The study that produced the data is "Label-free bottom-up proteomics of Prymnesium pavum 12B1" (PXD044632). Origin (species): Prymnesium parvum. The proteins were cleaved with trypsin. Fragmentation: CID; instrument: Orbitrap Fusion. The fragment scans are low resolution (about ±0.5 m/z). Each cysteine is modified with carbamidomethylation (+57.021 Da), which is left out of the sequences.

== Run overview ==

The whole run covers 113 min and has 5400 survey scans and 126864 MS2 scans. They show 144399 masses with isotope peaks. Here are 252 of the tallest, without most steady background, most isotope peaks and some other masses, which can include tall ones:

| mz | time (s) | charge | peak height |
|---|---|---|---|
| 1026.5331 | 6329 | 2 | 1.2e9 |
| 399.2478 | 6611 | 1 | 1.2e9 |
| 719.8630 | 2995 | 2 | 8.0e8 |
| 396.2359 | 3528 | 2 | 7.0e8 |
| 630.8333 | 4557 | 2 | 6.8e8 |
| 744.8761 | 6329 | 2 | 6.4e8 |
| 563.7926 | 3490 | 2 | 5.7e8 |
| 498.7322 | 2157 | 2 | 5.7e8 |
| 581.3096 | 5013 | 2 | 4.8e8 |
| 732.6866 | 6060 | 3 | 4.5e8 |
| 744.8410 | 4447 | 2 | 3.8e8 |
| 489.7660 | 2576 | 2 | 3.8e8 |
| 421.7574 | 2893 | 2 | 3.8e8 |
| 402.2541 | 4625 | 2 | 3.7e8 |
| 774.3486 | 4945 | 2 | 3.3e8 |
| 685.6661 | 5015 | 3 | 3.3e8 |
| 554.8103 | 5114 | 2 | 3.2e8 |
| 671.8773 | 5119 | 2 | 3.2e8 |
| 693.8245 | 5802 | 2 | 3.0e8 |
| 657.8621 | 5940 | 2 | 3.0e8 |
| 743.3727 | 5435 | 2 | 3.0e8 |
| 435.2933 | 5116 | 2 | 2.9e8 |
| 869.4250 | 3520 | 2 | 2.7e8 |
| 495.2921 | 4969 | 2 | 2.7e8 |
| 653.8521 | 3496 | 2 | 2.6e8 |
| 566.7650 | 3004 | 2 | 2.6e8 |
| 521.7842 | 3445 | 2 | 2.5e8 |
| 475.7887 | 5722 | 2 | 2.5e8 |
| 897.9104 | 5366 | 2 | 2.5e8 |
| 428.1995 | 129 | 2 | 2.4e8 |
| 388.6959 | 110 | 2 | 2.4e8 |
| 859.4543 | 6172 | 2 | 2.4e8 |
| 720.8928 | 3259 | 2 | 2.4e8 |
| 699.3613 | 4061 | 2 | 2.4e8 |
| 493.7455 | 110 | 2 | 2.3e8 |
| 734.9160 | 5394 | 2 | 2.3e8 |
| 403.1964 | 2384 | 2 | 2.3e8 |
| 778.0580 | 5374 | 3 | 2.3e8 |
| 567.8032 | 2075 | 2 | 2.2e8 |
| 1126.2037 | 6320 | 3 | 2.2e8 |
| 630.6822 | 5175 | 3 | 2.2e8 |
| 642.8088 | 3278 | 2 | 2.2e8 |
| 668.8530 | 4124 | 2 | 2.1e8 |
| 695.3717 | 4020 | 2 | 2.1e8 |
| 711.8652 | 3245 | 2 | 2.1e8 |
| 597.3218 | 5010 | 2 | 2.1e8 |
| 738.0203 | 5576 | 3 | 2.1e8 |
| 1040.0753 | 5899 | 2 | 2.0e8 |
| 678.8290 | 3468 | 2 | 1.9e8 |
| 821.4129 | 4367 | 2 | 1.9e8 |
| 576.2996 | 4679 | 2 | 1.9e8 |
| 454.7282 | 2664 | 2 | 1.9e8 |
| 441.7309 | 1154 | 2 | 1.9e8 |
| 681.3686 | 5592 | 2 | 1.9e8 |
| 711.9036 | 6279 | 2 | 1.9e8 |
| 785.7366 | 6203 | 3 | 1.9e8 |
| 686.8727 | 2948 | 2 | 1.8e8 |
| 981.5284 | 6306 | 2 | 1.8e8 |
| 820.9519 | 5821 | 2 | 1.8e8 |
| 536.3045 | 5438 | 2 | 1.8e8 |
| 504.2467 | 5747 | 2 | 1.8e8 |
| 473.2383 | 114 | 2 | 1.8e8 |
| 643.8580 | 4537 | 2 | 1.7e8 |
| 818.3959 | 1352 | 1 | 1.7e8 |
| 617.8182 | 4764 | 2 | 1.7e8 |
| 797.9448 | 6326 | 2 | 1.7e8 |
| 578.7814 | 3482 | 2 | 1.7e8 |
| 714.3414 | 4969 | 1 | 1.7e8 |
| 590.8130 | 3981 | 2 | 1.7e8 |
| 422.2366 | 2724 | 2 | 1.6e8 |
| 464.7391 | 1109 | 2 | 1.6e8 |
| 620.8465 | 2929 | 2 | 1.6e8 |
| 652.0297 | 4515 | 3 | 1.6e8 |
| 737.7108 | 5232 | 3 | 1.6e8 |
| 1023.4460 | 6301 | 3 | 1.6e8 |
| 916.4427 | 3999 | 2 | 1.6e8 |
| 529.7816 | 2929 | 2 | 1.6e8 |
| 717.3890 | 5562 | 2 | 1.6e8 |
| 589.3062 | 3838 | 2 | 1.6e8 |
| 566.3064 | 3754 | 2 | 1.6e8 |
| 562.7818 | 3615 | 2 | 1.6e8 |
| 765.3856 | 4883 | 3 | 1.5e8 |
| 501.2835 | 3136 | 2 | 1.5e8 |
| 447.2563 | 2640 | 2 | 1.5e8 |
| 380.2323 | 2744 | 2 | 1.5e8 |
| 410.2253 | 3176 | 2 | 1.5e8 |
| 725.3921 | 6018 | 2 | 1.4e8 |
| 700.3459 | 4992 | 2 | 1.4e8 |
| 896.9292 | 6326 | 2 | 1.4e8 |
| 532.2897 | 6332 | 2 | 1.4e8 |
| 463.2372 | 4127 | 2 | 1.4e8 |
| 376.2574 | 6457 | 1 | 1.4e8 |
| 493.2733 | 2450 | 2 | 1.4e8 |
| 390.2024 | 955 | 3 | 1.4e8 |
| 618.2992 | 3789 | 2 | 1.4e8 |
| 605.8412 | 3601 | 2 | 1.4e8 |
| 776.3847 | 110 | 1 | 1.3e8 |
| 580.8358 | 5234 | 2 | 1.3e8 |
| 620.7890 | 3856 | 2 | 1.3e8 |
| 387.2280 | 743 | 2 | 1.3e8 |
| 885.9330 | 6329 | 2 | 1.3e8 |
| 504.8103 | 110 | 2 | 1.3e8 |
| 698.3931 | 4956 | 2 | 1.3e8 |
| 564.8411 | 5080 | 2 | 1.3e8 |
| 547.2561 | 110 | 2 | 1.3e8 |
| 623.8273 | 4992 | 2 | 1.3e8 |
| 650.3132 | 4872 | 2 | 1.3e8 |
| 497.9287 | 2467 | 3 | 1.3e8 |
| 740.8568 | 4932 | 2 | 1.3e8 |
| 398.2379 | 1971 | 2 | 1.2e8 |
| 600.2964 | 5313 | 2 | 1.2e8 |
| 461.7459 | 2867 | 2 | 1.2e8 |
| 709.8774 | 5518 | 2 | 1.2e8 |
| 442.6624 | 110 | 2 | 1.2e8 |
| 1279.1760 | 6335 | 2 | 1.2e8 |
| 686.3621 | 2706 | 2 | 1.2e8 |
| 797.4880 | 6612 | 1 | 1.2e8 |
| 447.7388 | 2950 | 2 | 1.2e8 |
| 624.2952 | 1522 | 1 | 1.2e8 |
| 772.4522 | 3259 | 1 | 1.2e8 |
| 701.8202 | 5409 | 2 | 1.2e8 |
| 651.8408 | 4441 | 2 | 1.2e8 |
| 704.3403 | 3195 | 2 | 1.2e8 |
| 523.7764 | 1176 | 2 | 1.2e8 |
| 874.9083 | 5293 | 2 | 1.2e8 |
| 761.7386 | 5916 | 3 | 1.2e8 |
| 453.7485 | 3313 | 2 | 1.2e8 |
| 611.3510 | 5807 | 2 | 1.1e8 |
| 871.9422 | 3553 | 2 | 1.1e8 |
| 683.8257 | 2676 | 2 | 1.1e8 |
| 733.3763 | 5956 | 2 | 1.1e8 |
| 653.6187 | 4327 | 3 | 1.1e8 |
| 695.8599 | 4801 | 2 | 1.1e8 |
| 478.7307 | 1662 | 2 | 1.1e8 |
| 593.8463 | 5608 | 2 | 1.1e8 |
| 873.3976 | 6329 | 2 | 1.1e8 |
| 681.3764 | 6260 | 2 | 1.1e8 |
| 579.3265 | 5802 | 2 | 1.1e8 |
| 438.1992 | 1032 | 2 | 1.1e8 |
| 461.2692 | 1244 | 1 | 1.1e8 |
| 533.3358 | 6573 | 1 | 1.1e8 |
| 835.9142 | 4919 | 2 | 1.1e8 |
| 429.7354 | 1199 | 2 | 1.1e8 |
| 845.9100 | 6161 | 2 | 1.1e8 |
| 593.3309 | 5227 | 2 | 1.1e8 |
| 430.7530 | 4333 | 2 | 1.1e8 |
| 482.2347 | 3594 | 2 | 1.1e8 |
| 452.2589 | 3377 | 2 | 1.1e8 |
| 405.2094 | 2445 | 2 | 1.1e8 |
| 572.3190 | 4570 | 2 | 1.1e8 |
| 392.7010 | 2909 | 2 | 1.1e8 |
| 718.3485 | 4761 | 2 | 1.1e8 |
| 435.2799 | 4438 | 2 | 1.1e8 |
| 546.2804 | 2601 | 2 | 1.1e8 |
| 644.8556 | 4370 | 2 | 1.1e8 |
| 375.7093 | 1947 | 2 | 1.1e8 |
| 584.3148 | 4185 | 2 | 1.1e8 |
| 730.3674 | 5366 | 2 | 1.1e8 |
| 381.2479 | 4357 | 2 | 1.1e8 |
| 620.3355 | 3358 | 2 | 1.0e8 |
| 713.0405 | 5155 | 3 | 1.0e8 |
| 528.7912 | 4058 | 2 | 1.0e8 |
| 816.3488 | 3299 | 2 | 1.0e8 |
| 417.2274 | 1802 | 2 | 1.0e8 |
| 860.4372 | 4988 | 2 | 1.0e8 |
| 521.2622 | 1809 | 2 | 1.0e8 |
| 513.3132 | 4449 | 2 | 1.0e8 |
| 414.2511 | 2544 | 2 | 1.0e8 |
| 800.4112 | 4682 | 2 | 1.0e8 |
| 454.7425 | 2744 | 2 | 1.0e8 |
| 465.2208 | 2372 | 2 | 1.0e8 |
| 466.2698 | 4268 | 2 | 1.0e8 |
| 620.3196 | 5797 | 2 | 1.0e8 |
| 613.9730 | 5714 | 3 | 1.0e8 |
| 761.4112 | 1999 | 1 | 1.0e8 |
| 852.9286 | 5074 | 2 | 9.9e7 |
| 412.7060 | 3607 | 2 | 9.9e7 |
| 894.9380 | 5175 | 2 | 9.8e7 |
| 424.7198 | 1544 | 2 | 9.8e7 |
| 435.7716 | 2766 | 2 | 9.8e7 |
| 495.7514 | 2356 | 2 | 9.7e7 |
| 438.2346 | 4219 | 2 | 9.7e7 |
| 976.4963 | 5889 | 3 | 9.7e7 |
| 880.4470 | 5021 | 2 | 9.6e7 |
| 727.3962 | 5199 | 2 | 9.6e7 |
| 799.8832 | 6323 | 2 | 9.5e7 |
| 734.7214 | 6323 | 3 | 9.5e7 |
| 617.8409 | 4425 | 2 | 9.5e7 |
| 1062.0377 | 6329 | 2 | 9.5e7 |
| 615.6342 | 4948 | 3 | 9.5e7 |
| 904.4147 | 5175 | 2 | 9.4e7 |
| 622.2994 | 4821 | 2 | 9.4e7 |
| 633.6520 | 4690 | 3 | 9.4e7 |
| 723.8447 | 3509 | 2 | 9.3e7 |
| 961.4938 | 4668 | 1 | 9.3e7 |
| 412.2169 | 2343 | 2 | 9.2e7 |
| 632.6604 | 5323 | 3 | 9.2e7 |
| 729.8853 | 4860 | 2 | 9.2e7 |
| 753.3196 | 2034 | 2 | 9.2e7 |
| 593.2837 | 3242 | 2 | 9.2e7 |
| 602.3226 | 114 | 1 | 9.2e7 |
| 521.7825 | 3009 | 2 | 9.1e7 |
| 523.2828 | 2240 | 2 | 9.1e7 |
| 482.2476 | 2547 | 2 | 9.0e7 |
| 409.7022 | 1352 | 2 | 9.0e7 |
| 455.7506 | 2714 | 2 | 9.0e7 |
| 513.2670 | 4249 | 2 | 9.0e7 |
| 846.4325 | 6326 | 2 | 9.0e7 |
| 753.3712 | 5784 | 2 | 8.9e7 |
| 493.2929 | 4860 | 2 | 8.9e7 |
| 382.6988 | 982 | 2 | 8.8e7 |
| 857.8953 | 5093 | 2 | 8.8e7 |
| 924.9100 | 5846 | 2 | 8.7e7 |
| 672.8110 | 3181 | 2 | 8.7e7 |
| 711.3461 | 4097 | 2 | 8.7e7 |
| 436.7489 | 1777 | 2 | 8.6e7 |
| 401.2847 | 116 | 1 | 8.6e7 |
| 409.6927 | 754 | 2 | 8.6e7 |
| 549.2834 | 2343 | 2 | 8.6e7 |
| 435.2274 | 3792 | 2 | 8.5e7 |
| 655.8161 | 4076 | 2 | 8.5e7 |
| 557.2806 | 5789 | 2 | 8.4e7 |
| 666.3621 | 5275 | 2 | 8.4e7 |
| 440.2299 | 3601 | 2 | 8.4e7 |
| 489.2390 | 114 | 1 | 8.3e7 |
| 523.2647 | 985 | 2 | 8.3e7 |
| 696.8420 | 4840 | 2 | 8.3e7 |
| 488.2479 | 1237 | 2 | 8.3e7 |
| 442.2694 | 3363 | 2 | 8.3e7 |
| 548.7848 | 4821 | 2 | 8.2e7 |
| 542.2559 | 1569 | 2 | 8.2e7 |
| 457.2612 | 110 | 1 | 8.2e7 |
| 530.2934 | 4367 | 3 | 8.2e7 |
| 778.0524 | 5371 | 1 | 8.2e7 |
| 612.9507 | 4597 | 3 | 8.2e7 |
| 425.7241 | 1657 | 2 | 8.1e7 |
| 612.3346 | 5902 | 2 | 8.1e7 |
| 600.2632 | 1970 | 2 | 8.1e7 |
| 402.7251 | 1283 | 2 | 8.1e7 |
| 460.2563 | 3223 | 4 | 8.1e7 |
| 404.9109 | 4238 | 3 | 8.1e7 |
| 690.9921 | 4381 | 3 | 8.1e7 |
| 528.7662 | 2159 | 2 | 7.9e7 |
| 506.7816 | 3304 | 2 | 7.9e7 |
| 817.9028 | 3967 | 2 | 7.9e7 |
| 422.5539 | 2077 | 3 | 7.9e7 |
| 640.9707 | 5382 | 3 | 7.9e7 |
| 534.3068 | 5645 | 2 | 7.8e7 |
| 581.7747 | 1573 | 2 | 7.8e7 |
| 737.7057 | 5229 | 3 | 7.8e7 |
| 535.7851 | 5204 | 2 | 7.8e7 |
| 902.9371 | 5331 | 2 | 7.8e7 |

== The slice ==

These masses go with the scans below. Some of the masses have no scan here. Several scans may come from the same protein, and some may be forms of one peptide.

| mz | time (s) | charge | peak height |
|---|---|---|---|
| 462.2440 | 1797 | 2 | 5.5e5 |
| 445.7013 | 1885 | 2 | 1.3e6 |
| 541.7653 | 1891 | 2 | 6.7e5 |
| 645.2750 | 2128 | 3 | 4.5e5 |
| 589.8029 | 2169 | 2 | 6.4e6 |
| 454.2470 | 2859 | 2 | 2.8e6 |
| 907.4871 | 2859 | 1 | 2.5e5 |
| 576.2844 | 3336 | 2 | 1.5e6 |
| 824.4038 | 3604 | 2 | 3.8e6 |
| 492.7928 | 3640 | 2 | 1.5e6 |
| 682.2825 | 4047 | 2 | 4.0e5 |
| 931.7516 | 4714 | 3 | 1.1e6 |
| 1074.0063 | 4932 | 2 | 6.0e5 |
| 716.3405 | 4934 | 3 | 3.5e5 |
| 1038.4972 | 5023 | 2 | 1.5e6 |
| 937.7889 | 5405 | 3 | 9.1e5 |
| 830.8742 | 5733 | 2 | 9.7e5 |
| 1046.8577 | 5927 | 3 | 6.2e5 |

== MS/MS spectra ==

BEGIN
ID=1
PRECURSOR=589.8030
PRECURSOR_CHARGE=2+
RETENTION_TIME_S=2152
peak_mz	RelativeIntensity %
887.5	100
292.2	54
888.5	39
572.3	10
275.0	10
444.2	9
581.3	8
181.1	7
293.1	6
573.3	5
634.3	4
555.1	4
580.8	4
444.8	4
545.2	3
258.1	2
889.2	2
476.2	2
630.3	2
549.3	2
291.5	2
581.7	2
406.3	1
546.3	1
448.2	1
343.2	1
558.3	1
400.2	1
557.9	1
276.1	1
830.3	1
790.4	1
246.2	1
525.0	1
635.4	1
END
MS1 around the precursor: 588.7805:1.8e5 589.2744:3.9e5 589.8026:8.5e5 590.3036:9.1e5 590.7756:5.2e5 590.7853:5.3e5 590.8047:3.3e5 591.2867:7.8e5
What it could be:
1. YQPGVVSETAK | probable
Labelled peaks: y6 634.3, y9 +PGV 887.5, y9^2 444.2, b2 +YQ 292.2, b5 +PGV 545.2, b2-NH3 275.0, parent-H2O^2 580.8, b5+i 546.3, y6+i 635.4, y9+i 888.5

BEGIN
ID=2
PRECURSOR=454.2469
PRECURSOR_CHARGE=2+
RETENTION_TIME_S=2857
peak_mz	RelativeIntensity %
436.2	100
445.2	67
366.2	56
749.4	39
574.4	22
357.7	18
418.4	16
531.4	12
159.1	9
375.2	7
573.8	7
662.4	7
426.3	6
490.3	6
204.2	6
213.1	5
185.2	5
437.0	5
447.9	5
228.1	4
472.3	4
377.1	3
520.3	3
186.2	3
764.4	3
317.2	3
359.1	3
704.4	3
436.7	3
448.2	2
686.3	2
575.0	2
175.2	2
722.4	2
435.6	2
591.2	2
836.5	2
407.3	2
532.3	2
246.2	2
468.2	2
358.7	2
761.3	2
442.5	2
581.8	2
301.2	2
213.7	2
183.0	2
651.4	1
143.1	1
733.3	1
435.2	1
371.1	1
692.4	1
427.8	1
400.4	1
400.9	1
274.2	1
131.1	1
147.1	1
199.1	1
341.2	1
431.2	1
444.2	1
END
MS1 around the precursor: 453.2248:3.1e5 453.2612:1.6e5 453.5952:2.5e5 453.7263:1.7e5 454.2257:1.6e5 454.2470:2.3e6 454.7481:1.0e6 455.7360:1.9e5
What it could be:
1. ASSMITIGK | secure
Labelled peaks: y2 +GK 204.2, y3 +I 317.2, y4 +T 418.4, y5 +I 531.4, y6 +M 662.4, y7 +S 749.4, y7^2 375.2, y8 +S 836.5, b2 +AS 159.1, b4 +SM 377.1, b5 +I 490.3, b6 +T 591.2, b7 +I 704.4, y7-H2O^2 366.2, b3-H2O 228.1, b4-H2O 359.1, b5-H2O 472.3, b7-H2O 686.3, parent-H2O^2 445.2, y5+i 532.3

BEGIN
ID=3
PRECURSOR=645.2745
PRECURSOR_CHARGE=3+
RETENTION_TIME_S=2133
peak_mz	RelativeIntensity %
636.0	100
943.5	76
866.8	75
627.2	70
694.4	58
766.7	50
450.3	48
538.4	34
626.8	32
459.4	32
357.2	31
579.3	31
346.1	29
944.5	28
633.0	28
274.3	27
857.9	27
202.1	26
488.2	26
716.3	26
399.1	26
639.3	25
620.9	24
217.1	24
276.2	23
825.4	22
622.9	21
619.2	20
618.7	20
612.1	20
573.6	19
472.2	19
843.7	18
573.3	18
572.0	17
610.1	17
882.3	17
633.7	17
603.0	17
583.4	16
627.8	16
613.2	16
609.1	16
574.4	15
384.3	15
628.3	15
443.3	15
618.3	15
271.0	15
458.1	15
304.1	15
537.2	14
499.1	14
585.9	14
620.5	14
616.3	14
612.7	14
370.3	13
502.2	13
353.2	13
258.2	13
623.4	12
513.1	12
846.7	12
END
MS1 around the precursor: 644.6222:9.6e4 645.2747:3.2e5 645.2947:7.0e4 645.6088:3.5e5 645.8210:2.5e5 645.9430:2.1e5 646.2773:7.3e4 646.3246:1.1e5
What it could be:
1. SNSITHPGEEGMDESSTR | secure
Labelled peaks: y2 +TR 276.2, y4 +SS 450.3, y5 +E 579.3, y6 +D 694.4, y7 +M 825.4, y8 +G 882.3, y13^2 716.3, y14^2 +T 766.7, y16^2 +SI 866.8, b2 +SN 202.1, b12^2 620.9, y2-H2O 258.2, b4-H2O 384.3

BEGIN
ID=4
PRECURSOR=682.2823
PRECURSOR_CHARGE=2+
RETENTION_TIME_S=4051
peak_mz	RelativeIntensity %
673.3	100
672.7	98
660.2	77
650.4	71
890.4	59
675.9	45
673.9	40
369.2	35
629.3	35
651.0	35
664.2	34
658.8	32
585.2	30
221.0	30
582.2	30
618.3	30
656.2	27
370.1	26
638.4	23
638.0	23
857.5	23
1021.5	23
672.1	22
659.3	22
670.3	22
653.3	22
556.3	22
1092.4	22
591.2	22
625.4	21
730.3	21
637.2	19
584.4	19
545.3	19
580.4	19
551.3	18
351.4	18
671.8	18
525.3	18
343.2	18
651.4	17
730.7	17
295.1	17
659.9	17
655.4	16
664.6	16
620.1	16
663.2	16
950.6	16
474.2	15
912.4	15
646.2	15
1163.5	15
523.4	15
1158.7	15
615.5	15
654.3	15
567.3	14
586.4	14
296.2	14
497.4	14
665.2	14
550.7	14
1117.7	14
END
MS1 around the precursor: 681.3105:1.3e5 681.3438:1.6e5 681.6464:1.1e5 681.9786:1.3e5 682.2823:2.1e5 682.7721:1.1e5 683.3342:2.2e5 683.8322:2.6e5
What it could be:
1. AEAAMCDYTGFK | secure
Labelled peaks: y3 +GFK 351.4, y5 +YT 615.5, y6 +D 730.3, y7 +C 890.4, y8 +M 1021.5, y9 +A 1092.4, y10 +A 1163.5, b4 343.2, b5 +M 474.2, b8 +CDY 912.4, parent-H2O^2 673.3

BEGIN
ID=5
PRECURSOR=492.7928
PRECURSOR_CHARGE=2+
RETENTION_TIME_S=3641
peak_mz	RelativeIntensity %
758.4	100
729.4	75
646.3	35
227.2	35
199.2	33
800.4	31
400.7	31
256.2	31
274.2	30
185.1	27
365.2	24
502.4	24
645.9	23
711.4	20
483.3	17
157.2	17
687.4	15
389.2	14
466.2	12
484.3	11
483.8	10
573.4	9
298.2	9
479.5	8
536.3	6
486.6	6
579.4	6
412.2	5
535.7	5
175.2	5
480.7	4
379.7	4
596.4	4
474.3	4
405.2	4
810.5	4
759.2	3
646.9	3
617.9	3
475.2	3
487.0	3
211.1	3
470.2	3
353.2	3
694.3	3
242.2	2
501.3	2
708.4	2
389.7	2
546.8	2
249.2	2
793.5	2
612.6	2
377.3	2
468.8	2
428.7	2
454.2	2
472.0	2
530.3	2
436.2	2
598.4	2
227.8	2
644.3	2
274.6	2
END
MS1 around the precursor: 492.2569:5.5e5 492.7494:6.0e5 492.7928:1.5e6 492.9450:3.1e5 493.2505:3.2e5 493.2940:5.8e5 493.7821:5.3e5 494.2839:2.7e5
What it could be:
1. LIANAIDVR | secure
Labelled peaks: y1 +R 175.2, y2 +V 274.2, y3 +D 389.2, y4 +I 502.4, y5 +A 573.4, y6 +N 687.4, y7 +A 758.4, y7^2 379.7, b2 +LI 227.2, b3 +A 298.2, b4 +N 412.2, b5 +A 483.3, b6 +I 596.4, b7 +D 711.4, b8 +V 810.5, y1-H2O 157.2, y2-H2O 256.2, b5-NH3 466.2, b6-NH3 579.4, b8-NH3 793.5, a2 199.2, parent-H2O^2 483.8

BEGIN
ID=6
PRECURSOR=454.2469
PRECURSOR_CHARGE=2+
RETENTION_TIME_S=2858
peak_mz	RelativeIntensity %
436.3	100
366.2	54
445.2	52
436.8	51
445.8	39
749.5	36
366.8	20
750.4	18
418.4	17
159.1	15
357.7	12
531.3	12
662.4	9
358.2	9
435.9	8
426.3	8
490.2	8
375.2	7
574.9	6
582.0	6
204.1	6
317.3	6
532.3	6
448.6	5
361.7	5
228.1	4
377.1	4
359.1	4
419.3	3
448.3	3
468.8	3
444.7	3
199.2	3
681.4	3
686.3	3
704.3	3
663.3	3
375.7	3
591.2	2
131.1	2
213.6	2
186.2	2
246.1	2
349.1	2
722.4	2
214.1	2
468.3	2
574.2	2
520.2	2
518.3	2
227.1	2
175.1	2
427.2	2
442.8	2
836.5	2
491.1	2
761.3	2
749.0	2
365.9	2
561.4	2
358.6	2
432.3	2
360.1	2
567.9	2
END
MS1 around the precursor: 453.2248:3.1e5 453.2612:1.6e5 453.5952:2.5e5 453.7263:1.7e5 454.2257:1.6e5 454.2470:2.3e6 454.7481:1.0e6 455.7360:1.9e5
Same precursor as scan 2 and at about the same time. Shared peaks include scan 2's b7, y2, y3, y4, y5, y6, y7 and y7^2.
What it could be:
1. ASSMITIGK | secure
Labelled peaks: y2 +GK 204.1, y3 +I 317.3, y4 +T 418.4, y5 +I 531.3, y6 +M 662.4, y7 +S 749.5, y7^2 375.2, b2 +AS 159.1, b3 +S 246.1, b4 +M 377.1, b5 +I 490.2, b6 +T 591.2, b7 +I 704.3, y2-H2O 186.2, y7-H2O^2 366.2, b3-H2O 228.1, b7-H2O 686.3, a2 131.1, parent-H2O^2 445.2, y4+i 419.3, b5+i 491.1, y5+i 532.3, y6+i 663.3, y7+i 750.4

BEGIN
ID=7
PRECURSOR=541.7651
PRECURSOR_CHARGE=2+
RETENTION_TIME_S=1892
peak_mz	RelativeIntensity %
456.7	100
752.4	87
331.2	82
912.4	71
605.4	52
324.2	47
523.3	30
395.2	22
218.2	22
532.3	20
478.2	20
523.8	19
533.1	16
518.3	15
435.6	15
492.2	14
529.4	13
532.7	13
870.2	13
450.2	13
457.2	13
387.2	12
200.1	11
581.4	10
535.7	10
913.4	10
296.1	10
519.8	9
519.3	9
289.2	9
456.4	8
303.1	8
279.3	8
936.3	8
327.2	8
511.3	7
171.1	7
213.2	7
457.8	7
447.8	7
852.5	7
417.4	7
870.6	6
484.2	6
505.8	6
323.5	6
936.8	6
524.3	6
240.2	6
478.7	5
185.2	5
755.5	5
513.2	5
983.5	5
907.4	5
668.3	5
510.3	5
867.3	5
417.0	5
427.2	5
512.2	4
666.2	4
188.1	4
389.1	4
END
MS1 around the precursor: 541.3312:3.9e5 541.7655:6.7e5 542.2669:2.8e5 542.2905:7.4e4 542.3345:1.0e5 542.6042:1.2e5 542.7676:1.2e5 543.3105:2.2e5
What it could be:
1. VACFSTQAAK | secure
Labelled peaks: y2 +AK 218.2, y3 +A 289.2, y4 +Q 417.4, y5 +T 518.3, y6 +S 605.4, y7 +F 752.4, y8 +C 912.4, y8^2 456.7, y9 +A 983.5, y9^2 492.2, b2 +VA 171.1, b3 +C 331.2, b4 +F 478.2, b6 +ST 666.2, b9 +QAA 936.3, y2-H2O 200.1, a3 303.1, a4 450.2, parent-H2O^2 532.7, y8+i 913.4

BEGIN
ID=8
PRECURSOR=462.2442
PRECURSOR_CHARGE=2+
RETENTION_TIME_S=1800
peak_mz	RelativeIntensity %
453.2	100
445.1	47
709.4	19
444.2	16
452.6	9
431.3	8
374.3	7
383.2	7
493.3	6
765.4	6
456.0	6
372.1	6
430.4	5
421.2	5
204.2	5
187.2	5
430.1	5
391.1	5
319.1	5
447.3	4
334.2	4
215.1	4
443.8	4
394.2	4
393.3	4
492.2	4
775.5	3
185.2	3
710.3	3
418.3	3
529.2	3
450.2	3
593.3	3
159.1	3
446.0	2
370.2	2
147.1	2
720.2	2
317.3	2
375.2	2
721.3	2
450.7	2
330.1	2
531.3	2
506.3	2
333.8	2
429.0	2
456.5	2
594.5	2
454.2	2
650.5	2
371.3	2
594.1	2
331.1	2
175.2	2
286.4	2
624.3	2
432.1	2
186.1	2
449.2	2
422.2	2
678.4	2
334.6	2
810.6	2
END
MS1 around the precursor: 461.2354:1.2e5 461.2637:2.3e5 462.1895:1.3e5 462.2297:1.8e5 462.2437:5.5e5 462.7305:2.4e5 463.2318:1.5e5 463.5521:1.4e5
Relative to scan 2, this peptide measures about 15.99 Da heavier. Shared peaks include that scan's b2, y2, y3, y4 and y5. Moved by the same mass: that scan's b4 to 393.3, b5 to 506.3, y7 to 765.4.
What it could be:
1. ASSM[+15.9949]ITIGK | secure
Labelled peaks: y1 +K 147.1, y2 +G 204.2, y3 +I 317.3, y4 +T 418.3, y5 +I 531.3, y7 +SM[+15.9949] 765.4, b2 +AS 159.1, b4 +SM[+15.9949] 393.3, b5 +I 506.3, y2-NH3 187.2, parent-H2O^2 453.2

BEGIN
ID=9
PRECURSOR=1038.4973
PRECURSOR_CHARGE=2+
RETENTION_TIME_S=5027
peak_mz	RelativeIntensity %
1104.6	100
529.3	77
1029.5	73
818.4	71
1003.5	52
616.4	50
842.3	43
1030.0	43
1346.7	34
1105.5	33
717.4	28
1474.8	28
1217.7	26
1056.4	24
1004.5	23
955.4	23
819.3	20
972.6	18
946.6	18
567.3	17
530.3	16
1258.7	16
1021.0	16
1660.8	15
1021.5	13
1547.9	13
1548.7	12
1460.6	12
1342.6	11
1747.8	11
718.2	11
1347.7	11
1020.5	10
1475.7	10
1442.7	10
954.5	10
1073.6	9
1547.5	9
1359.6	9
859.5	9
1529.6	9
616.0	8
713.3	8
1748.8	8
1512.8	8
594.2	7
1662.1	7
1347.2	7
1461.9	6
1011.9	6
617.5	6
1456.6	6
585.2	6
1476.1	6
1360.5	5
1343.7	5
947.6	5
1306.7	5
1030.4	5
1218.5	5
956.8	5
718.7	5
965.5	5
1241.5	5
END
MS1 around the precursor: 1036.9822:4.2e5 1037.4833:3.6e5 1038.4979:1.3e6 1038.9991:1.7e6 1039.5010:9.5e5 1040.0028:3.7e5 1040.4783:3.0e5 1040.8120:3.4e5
What it could be:
1. QEASWQEITGQTTSPSGIR | secure
Labelled peaks: y5 529.3, y6 +S 616.4, y7 +T 717.4, y8 +T 818.4, y9 +Q 946.6, y10 +G 1003.5, y11 +T 1104.6, y12 +I 1217.7, y13 +E 1346.7, y14 +Q 1474.8, y15 +W 1660.8, y16 +S 1747.8, b7 859.5, b8 +I 972.6, b9 +T 1073.6, b11 +GQ 1258.7, b12 +T 1359.6, b13 +T 1460.6, b14 +S 1547.9, y14-H2O 1456.6, y18-H2O^2 965.5, b5-NH3 585.2, b6-NH3 713.3, b7-NH3 842.3, b8-H2O 954.5, b8-NH3 955.4, b9-NH3 1056.4, b11-NH3 1241.5, b12-NH3 1342.6, b13-H2O 1442.7, parent-H2O^2 1029.5, y5+i 530.3, y6+i 617.5, y7+i 718.2, y8+i 819.3, y9+i 947.6, y10+i 1004.5, y11+i 1105.5, y12+i 1218.5, b12-NH3+i 1343.7, b12+i 1360.5, y14+i 1475.7, b14+i 1548.7, y16+i 1748.8

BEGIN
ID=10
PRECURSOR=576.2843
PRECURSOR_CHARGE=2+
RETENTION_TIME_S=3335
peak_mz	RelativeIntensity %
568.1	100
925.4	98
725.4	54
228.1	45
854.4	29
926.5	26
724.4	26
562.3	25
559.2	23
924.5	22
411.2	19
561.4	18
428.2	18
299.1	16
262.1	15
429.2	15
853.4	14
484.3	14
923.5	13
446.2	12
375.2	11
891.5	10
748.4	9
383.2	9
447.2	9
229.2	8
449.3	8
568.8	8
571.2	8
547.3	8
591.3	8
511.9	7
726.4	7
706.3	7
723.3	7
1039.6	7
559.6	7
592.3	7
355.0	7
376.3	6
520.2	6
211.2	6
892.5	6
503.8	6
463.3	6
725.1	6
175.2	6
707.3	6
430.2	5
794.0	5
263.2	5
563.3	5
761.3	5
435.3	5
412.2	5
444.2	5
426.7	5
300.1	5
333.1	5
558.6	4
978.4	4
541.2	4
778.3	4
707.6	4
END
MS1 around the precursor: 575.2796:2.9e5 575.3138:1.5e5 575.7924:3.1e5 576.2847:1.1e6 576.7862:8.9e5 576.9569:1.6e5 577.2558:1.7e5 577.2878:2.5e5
What it could be:
1. INAEYDALSR | secure
Labelled peaks: y1 +R 175.2, y2 +S 262.1, y3 +L 375.2, y4 +A 446.2, y5 +D 561.4, y6 +Y 724.4, y7 +E 853.4, y8 +A 924.5, b2 +IN 228.1, b3 +A 299.1, b4 +E 428.2, b5 +Y 591.3, b2-NH3 211.2, b4-NH3 411.2, parent-NH3^2 568.1, b4-NH3+i 412.2

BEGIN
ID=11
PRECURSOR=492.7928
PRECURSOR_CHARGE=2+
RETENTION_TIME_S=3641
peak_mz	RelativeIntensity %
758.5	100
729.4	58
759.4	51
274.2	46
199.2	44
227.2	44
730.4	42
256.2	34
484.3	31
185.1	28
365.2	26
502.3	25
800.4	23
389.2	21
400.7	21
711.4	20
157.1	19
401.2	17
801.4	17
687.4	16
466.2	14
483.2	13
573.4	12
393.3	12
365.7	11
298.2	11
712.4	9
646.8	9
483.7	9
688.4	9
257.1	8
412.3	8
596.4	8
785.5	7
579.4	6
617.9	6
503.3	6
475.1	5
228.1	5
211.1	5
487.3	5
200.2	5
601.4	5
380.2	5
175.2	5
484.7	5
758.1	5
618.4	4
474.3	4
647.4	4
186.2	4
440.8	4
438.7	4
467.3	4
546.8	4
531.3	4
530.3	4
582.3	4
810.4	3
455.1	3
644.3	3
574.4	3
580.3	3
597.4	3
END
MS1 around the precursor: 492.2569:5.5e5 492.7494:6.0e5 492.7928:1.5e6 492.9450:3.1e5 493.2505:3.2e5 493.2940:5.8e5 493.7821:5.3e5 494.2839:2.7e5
The same precursor as scan 5 and at about the same time. Recurring here: that scan's b8, y1, y2, y3, y4, y5, y6 and y7.
What it could be:
1. LIANAIDVR | secure
Labelled peaks: y1 +R 175.2, y2 +V 274.2, y3 +D 389.2, y4 +I 502.3, y5 +A 573.4, y6 +N 687.4, y7 +A 758.5, b2 +LI 227.2, b3 +A 298.2, b4 +N 412.3, b5 +A 483.2, b6 +I 596.4, b7 +D 711.4, b8 +V 810.4, y1-H2O 157.1, y2-H2O 256.2, b5-NH3 466.2, b6-NH3 579.4, a2 199.2, parent-H2O^2 483.7, b5-NH3+i 467.3, y4+i 503.3, y5+i 574.4, b6-NH3+i 580.3, b6+i 597.4, y6+i 688.4, b7+i 712.4, y7+i 759.4

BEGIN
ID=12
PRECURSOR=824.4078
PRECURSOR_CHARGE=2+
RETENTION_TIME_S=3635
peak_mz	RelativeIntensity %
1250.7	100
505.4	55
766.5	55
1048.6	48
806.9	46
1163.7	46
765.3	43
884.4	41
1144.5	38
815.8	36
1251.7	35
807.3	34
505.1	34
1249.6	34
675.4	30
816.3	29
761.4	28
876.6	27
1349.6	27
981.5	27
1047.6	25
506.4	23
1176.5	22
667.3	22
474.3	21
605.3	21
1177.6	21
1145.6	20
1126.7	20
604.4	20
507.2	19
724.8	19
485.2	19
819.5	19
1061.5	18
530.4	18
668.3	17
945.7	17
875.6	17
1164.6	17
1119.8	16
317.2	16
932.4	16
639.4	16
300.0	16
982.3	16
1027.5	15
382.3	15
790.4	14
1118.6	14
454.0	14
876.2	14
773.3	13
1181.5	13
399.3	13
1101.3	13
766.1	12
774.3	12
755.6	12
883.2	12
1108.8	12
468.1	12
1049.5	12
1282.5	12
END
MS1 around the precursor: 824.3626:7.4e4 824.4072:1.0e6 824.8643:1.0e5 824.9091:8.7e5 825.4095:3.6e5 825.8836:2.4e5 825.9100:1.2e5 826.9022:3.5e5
What it could be:
1. EAVVSDGDGTIVSTAAR | secure
Labelled peaks: y3 +AAR 317.2, y5 +ST 505.4, y6 +V 604.4, y9 +GTI 875.6, y11 +GD 1047.6, y13 +SD 1249.6, b3 +EAV 300.0, b4 +V 399.3, b8 773.3, parent-H2O^2 815.8, y5+i 506.4

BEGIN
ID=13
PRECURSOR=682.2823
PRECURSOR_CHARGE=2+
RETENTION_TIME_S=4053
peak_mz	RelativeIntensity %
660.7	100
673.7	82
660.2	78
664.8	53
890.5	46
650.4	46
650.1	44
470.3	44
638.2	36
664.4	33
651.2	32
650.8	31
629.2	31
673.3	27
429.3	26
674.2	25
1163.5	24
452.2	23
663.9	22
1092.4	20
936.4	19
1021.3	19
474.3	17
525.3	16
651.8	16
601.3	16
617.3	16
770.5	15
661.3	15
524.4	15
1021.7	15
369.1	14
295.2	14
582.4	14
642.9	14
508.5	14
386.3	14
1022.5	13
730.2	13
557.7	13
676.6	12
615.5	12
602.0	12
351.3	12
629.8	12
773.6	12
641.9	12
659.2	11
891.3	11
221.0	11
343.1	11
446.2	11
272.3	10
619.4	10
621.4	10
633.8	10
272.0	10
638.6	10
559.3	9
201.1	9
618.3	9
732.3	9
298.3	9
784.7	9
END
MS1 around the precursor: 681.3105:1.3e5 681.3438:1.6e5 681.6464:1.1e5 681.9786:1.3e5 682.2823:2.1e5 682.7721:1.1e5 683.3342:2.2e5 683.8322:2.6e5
Same precursor as scan 4 and at about the same time. The peaks in common include that scan's b4, b5, y3, y6, y7, y8, y9 and y10.
What it could be:
1. AEAAMCDYTGFK | secure
Labelled peaks: y3 +GFK 351.3, y4 +T 452.2, y6 +DY 730.2, y7 +C 890.5, y8 +M 1021.3, y9 +A 1092.4, y10 +A 1163.5, y10^2 582.4, b2 +AE 201.1, b3 +A 272.0, b4 +A 343.1, b5 +M 474.3, a5 446.2, parent-H2O^2 673.7, y7+i 891.3

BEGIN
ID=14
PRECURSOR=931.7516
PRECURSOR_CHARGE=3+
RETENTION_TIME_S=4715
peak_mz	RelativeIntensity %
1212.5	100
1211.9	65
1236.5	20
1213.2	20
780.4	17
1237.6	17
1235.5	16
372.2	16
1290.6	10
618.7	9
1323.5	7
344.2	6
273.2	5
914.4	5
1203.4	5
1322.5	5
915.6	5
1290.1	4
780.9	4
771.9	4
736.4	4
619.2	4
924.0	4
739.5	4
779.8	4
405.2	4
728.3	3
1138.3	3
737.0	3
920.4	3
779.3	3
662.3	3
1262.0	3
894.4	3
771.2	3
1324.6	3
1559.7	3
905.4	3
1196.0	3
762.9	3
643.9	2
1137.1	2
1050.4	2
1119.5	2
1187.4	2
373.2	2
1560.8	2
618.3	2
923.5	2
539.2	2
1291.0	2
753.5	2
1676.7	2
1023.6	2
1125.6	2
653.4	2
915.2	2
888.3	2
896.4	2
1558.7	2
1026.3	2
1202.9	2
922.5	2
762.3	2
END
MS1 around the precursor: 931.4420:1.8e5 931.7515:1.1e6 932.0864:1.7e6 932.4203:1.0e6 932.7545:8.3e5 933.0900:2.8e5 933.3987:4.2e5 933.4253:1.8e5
What it could be:
1. NTGVPVQGLHDPANASPDEDQMDMVR | secure
Labelled peaks: y3 +MVR 405.2, y6 +QMD 779.3, y7 +D 894.4, y10 +PDE 1235.5, y10^2 618.7, y11 +S 1322.5, y22^2 1211.9, b3 +NTG 273.2, b4 +V 372.2, b8 753.5, b13^2 643.9, b16 +NAS 1558.7, b16^2 780.4, y14-H2O^2 780.9, a4 344.2, b4+i 373.2

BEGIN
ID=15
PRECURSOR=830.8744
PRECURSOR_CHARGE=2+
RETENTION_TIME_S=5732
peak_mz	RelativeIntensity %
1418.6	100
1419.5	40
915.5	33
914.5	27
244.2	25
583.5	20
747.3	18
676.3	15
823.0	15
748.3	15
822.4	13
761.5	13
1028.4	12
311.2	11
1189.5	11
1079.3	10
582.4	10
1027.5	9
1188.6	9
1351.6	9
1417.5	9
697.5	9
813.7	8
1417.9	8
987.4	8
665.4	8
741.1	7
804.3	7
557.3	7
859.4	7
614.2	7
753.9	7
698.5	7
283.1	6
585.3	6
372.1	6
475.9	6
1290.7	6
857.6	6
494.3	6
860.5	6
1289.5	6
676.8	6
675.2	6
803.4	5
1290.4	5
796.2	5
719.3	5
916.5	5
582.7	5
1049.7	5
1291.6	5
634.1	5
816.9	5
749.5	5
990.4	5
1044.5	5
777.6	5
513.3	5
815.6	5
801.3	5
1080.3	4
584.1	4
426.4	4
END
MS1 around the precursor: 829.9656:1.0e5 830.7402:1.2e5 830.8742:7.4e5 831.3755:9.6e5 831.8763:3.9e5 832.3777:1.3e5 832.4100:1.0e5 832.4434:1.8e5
What it could be:
1. YFYCLGCDPLQPK | secure
Labelled peaks: y2 +PK 244.2, y3 +Q 372.1, y5 +PL 582.4, y6 +D 697.5, y7 +C 857.6, y8 +G 914.5, y9 +L 1027.5, y11^2 +YC 676.3, b2 +YF 311.2, b4 +YC 634.1, b5 +L 747.3, b6 +G 804.3, b8 +CD 1079.3, b10 +PL 1289.5, a2 283.1, a5 719.3, b8+i 1080.3, b10+i 1290.4

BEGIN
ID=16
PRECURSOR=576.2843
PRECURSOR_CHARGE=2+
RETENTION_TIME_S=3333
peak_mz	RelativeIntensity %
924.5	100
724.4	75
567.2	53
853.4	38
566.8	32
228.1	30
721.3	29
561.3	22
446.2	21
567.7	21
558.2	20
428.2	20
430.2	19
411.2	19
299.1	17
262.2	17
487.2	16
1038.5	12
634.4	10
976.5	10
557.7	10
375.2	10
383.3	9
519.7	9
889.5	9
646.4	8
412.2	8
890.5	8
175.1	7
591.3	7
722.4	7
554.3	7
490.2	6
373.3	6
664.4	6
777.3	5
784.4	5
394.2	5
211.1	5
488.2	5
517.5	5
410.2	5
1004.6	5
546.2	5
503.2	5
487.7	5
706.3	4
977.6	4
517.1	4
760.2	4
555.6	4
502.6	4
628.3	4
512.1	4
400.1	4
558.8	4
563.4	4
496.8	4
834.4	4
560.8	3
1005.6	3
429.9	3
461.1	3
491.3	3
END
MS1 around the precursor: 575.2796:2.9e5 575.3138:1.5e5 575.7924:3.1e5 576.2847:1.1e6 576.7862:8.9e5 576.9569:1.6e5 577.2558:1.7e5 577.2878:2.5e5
Same precursor as scan 10 and at about the same time. Recurring here: scan 10's y1, y2, y3, y4, y5, y6, y7 and y8.
What it could be:
1. INAEYDALSR | secure
Labelled peaks: y1 +R 175.1, y2 +S 262.2, y3 +L 375.2, y4 +A 446.2, y5 +D 561.3, y6 +Y 724.4, y7 +E 853.4, y8 +A 924.5, y9 +N 1038.5, y9^2 519.7, b2 +IN 228.1, b3 +A 299.1, b4 +E 428.2, b5 +Y 591.3, b7 +DA 777.3, b2-NH3 211.1, b4-H2O 410.2, b4-NH3 411.2, parent-H2O^2 567.2

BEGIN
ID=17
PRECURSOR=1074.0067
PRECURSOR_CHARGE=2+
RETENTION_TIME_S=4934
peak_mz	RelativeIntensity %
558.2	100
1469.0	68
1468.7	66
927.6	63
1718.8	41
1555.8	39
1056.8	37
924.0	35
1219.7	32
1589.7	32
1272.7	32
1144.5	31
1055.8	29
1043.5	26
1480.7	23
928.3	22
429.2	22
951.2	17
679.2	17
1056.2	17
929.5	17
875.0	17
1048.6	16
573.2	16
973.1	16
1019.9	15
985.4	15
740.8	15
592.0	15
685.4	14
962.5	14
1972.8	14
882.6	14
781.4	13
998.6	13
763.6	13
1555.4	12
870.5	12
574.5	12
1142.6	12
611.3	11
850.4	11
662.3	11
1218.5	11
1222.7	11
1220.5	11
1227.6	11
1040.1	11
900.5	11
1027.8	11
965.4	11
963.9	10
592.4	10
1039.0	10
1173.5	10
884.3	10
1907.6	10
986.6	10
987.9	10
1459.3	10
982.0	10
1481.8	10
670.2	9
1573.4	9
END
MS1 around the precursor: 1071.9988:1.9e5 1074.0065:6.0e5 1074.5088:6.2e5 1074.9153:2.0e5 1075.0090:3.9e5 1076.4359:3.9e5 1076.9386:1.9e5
What it could be:
1. NWQYSPVQTDEQLPNTAR | secure
Labelled peaks: y5 558.2, y9 1043.5, y10 +T 1144.5, y11 +Q 1272.7, y13 +PV 1469.0, y14 +S 1555.8, y15 +Y 1718.8, y16^2 +Q 924.0, b3 +NWQ 429.2, b4 +Y 592.0, b5 +S 679.2, b10 1219.7, b13 +EQL 1589.7, b17 1972.8, y7-H2O 781.4, b5-NH3 662.3, b8-H2O 985.4, b10+i 1220.5

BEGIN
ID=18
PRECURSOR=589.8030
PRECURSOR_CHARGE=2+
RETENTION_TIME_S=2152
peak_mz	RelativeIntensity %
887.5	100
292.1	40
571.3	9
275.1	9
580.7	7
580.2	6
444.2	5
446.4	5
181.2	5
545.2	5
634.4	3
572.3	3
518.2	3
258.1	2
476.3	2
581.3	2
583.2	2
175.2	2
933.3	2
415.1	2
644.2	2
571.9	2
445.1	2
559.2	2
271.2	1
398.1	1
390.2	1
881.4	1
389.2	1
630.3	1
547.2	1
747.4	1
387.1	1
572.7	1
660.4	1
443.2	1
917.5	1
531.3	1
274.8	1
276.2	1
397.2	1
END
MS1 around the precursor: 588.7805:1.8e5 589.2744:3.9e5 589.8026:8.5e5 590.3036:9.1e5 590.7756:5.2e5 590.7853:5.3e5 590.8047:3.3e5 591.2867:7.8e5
The same precursor as scan 1 and at about the same time. Shared peaks include that scan's b2, b5, y6, y9 and y9^2.
What it could be:
1. YQPGVVSETAK | secure
Labelled peaks: y6 634.4, y9 +PGV 887.5, y9^2 444.2, b2 +YQ 292.1, b4 +PG 446.4, b5 +V 545.2, y5-NH3 518.2, b2-NH3 275.1, parent-H2O^2 580.7

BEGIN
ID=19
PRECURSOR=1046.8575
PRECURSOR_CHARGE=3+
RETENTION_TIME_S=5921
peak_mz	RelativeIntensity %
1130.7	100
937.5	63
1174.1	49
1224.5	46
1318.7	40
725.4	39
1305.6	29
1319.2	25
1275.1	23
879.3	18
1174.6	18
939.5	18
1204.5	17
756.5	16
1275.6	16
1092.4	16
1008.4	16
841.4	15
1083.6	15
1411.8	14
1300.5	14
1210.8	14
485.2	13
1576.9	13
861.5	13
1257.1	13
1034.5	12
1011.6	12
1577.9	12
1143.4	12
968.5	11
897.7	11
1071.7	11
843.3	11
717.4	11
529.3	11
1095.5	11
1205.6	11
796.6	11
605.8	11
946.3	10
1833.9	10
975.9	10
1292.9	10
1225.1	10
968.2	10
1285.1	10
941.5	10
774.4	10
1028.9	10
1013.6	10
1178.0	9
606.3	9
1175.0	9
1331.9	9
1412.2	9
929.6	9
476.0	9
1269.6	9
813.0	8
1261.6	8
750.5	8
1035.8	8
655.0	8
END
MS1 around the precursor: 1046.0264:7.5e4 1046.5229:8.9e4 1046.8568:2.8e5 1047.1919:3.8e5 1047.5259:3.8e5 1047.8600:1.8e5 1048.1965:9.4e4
What it could be:
1. AASSWSTTSPIDGPVFTKPLSAPDPVPEAGR | secure
Labelled peaks: y5 529.3, y7 +PV 725.4, y9 +PD 937.5, y10 +A 1008.4, y11 +S 1095.5, y13 +PL 1305.6, y14^2 +K 717.4, y16^2 +FT 841.4, y18^2 +PV 939.5, y19^2 +G 968.2, y22^2 +PID 1130.7, y23^2 +S 1174.1, y24^2 +T 1224.5, y25^2 +T 1275.1, y26^2 +S 1318.7, y27^2 +W 1411.8, b9 879.3, b12 +PID 1204.5, b13 +G 1261.6, b18 1833.9, b5-H2O 485.2, b20-H2O^2 1013.6, b12+i 1205.6

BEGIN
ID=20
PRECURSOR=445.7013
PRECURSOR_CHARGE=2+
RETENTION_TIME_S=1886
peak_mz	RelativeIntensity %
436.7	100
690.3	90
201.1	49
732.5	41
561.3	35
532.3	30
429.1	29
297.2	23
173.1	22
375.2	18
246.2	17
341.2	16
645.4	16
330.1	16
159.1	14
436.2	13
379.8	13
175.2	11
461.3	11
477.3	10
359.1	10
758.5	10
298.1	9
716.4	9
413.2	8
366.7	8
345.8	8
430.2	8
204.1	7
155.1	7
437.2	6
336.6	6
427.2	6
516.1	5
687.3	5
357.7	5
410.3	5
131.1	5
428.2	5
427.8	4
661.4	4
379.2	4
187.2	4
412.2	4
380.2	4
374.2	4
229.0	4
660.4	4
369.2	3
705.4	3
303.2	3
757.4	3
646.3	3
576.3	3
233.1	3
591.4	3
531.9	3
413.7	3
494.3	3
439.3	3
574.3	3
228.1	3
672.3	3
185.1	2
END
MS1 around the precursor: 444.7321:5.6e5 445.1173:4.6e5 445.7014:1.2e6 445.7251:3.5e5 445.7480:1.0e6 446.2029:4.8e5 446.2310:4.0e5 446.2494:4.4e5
What it could be:
1. AEEWEAR | secure
Labelled peaks: y1 +R 175.2, y2 +A 246.2, y3 +E 375.2, y4 +W 561.3, y5 +E 690.3, y5^2 345.8, b2 +AE 201.1, b3 +E 330.1, b5 +WE 645.4, b6 +A 716.4, y5-H2O 672.3, a2 173.1, parent-H2O^2 436.7, immonium W 159.1, b5+i 646.3

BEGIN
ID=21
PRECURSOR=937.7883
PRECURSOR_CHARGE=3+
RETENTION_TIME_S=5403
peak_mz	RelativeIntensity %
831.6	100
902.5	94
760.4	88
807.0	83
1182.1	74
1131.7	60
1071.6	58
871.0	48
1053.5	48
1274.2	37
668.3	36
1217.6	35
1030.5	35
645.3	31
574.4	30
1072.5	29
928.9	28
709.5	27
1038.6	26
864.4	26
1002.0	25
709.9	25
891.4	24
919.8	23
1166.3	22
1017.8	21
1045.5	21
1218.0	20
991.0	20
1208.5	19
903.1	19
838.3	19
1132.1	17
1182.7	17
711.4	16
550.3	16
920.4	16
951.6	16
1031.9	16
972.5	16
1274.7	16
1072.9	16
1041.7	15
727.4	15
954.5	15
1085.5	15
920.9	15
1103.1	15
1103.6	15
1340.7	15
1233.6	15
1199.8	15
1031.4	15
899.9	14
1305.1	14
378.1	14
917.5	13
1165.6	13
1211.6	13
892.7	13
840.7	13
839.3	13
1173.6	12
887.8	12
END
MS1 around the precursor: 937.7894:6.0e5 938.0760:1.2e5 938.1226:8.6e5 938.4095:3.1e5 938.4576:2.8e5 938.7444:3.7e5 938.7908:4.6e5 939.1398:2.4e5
What it could be:
1. TYLATGDSYVKPLDEQQAADAADALGK | secure
Labelled peaks: y6 574.4, y7 +A 645.3, y8 +D 760.4, y9 +A 831.6, y10 +A 902.5, y11 +Q 1030.5, y16^2 807.0, y17^2 +K 871.0, y18^2 +V 920.4, y19^2 +Y 1002.0, y20^2 +S 1045.5, y21^2 +D 1103.1, y22^2 +G 1131.7, y23^2 +T 1182.1, y24^2 +A 1217.6, y25^2 +L 1274.2, b5 550.3, b9 972.5, b10 +V 1071.6, b16^2 891.4, b18^2 +QA 991.0, b9-H2O 954.5, b10-H2O 1053.5, y11+i 1031.4, b10+i 1072.5

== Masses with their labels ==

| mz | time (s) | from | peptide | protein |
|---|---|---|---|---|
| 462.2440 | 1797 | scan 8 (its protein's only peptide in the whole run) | ASSM[+15.9949]ITIGK | Proteasome subunit beta (A0AB34J9D7) (rests on one peptide) |
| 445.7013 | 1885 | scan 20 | AEEWEAR | Uncharacterized protein (A0AB34KBL9) |
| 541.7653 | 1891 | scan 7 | VACFSTQAAK | Uncharacterized protein (A0AB34J733) |
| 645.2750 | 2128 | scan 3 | SNSITHPGEEGMDESSTR | Myosin motor domain-containing protein (A0AB34JUY7) |
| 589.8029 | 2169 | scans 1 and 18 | YQPGVVSETAK | Uncharacterized protein (A0AB34J733) |
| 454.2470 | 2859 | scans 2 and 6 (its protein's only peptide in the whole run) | ASSMITIGK | Proteasome subunit beta (A0AB34J9D7) (rests on one peptide) |
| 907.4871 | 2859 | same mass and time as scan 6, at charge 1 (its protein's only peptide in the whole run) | ASSMITIGK | Proteasome subunit beta (A0AB34J9D7) (rests on one peptide) |
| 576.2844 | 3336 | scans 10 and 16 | INAEYDALSR | CMP/dCMP-type deaminase domain-containing protein (A0AB34K6R4) |
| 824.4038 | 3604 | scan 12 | EAVVSDGDGTIVSTAAR | Myosin motor domain-containing protein (A0AB34JUY7) |
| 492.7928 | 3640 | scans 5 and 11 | LIANAIDVR | Uncharacterized protein (A0AB34J733) |
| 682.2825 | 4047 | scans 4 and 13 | AEAAMCDYTGFK | Uncharacterized protein (A0AB34J733) |
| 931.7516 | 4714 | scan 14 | NTGVPVQGLHDPANASPDEDQMDMVR | Uncharacterized protein (A0AB34KBL9) |
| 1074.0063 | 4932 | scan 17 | NWQYSPVQTDEQLPNTAR | Uncharacterized protein (A0AB34J733) |
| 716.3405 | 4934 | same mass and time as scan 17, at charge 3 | NWQYSPVQTDEQLPNTAR | Uncharacterized protein (A0AB34J733) |
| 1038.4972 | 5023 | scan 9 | QEASWQEITGQTTSPSGIR | Folate receptor-like domain-containing protein (A0AB34JUC2) |
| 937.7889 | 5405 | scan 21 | TYLATGDSYVKPLDEQQAADAADALGK | Myosin motor domain-containing protein (A0AB34JUY7) |
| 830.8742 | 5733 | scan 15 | YFYCLGCDPLQPK | Folate receptor-like domain-containing protein (A0AB34JUC2) |
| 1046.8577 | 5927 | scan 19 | AASSWSTTSPIDGPVFTKPLSAPDPVPEAGR | Uncharacterized protein (A0AB34J733) |

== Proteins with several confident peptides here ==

- Scans 1, 4, 5, 7, 11, 13, 17, 18 and 19: 6 peptides of Uncharacterized protein (AB1Y20_004063, A0AB34J733). These scans cover residues 237-267, 282-304, 428-437 and 590-616 of its 643 residues.
- Scans 3, 12 and 21: 3 peptides of Myosin motor domain-containing protein (AB1Y20_019766, A0AB34JUY7). These scans cover residues 286-302, 320-346 and 952-969 of its 1070 residues.
- Scans 9 and 15: 2 peptides of Folate receptor-like domain-containing protein (AB1Y20_020687, A0AB34JUC2). These scans cover residues 88-100 and 157-175 of its 234 residues.
- Scans 14 and 20: 2 peptides of Uncharacterized protein (AB1Y20_001288, A0AB34KBL9). These scans cover residues 25-50 and 174-180 of its 255 residues.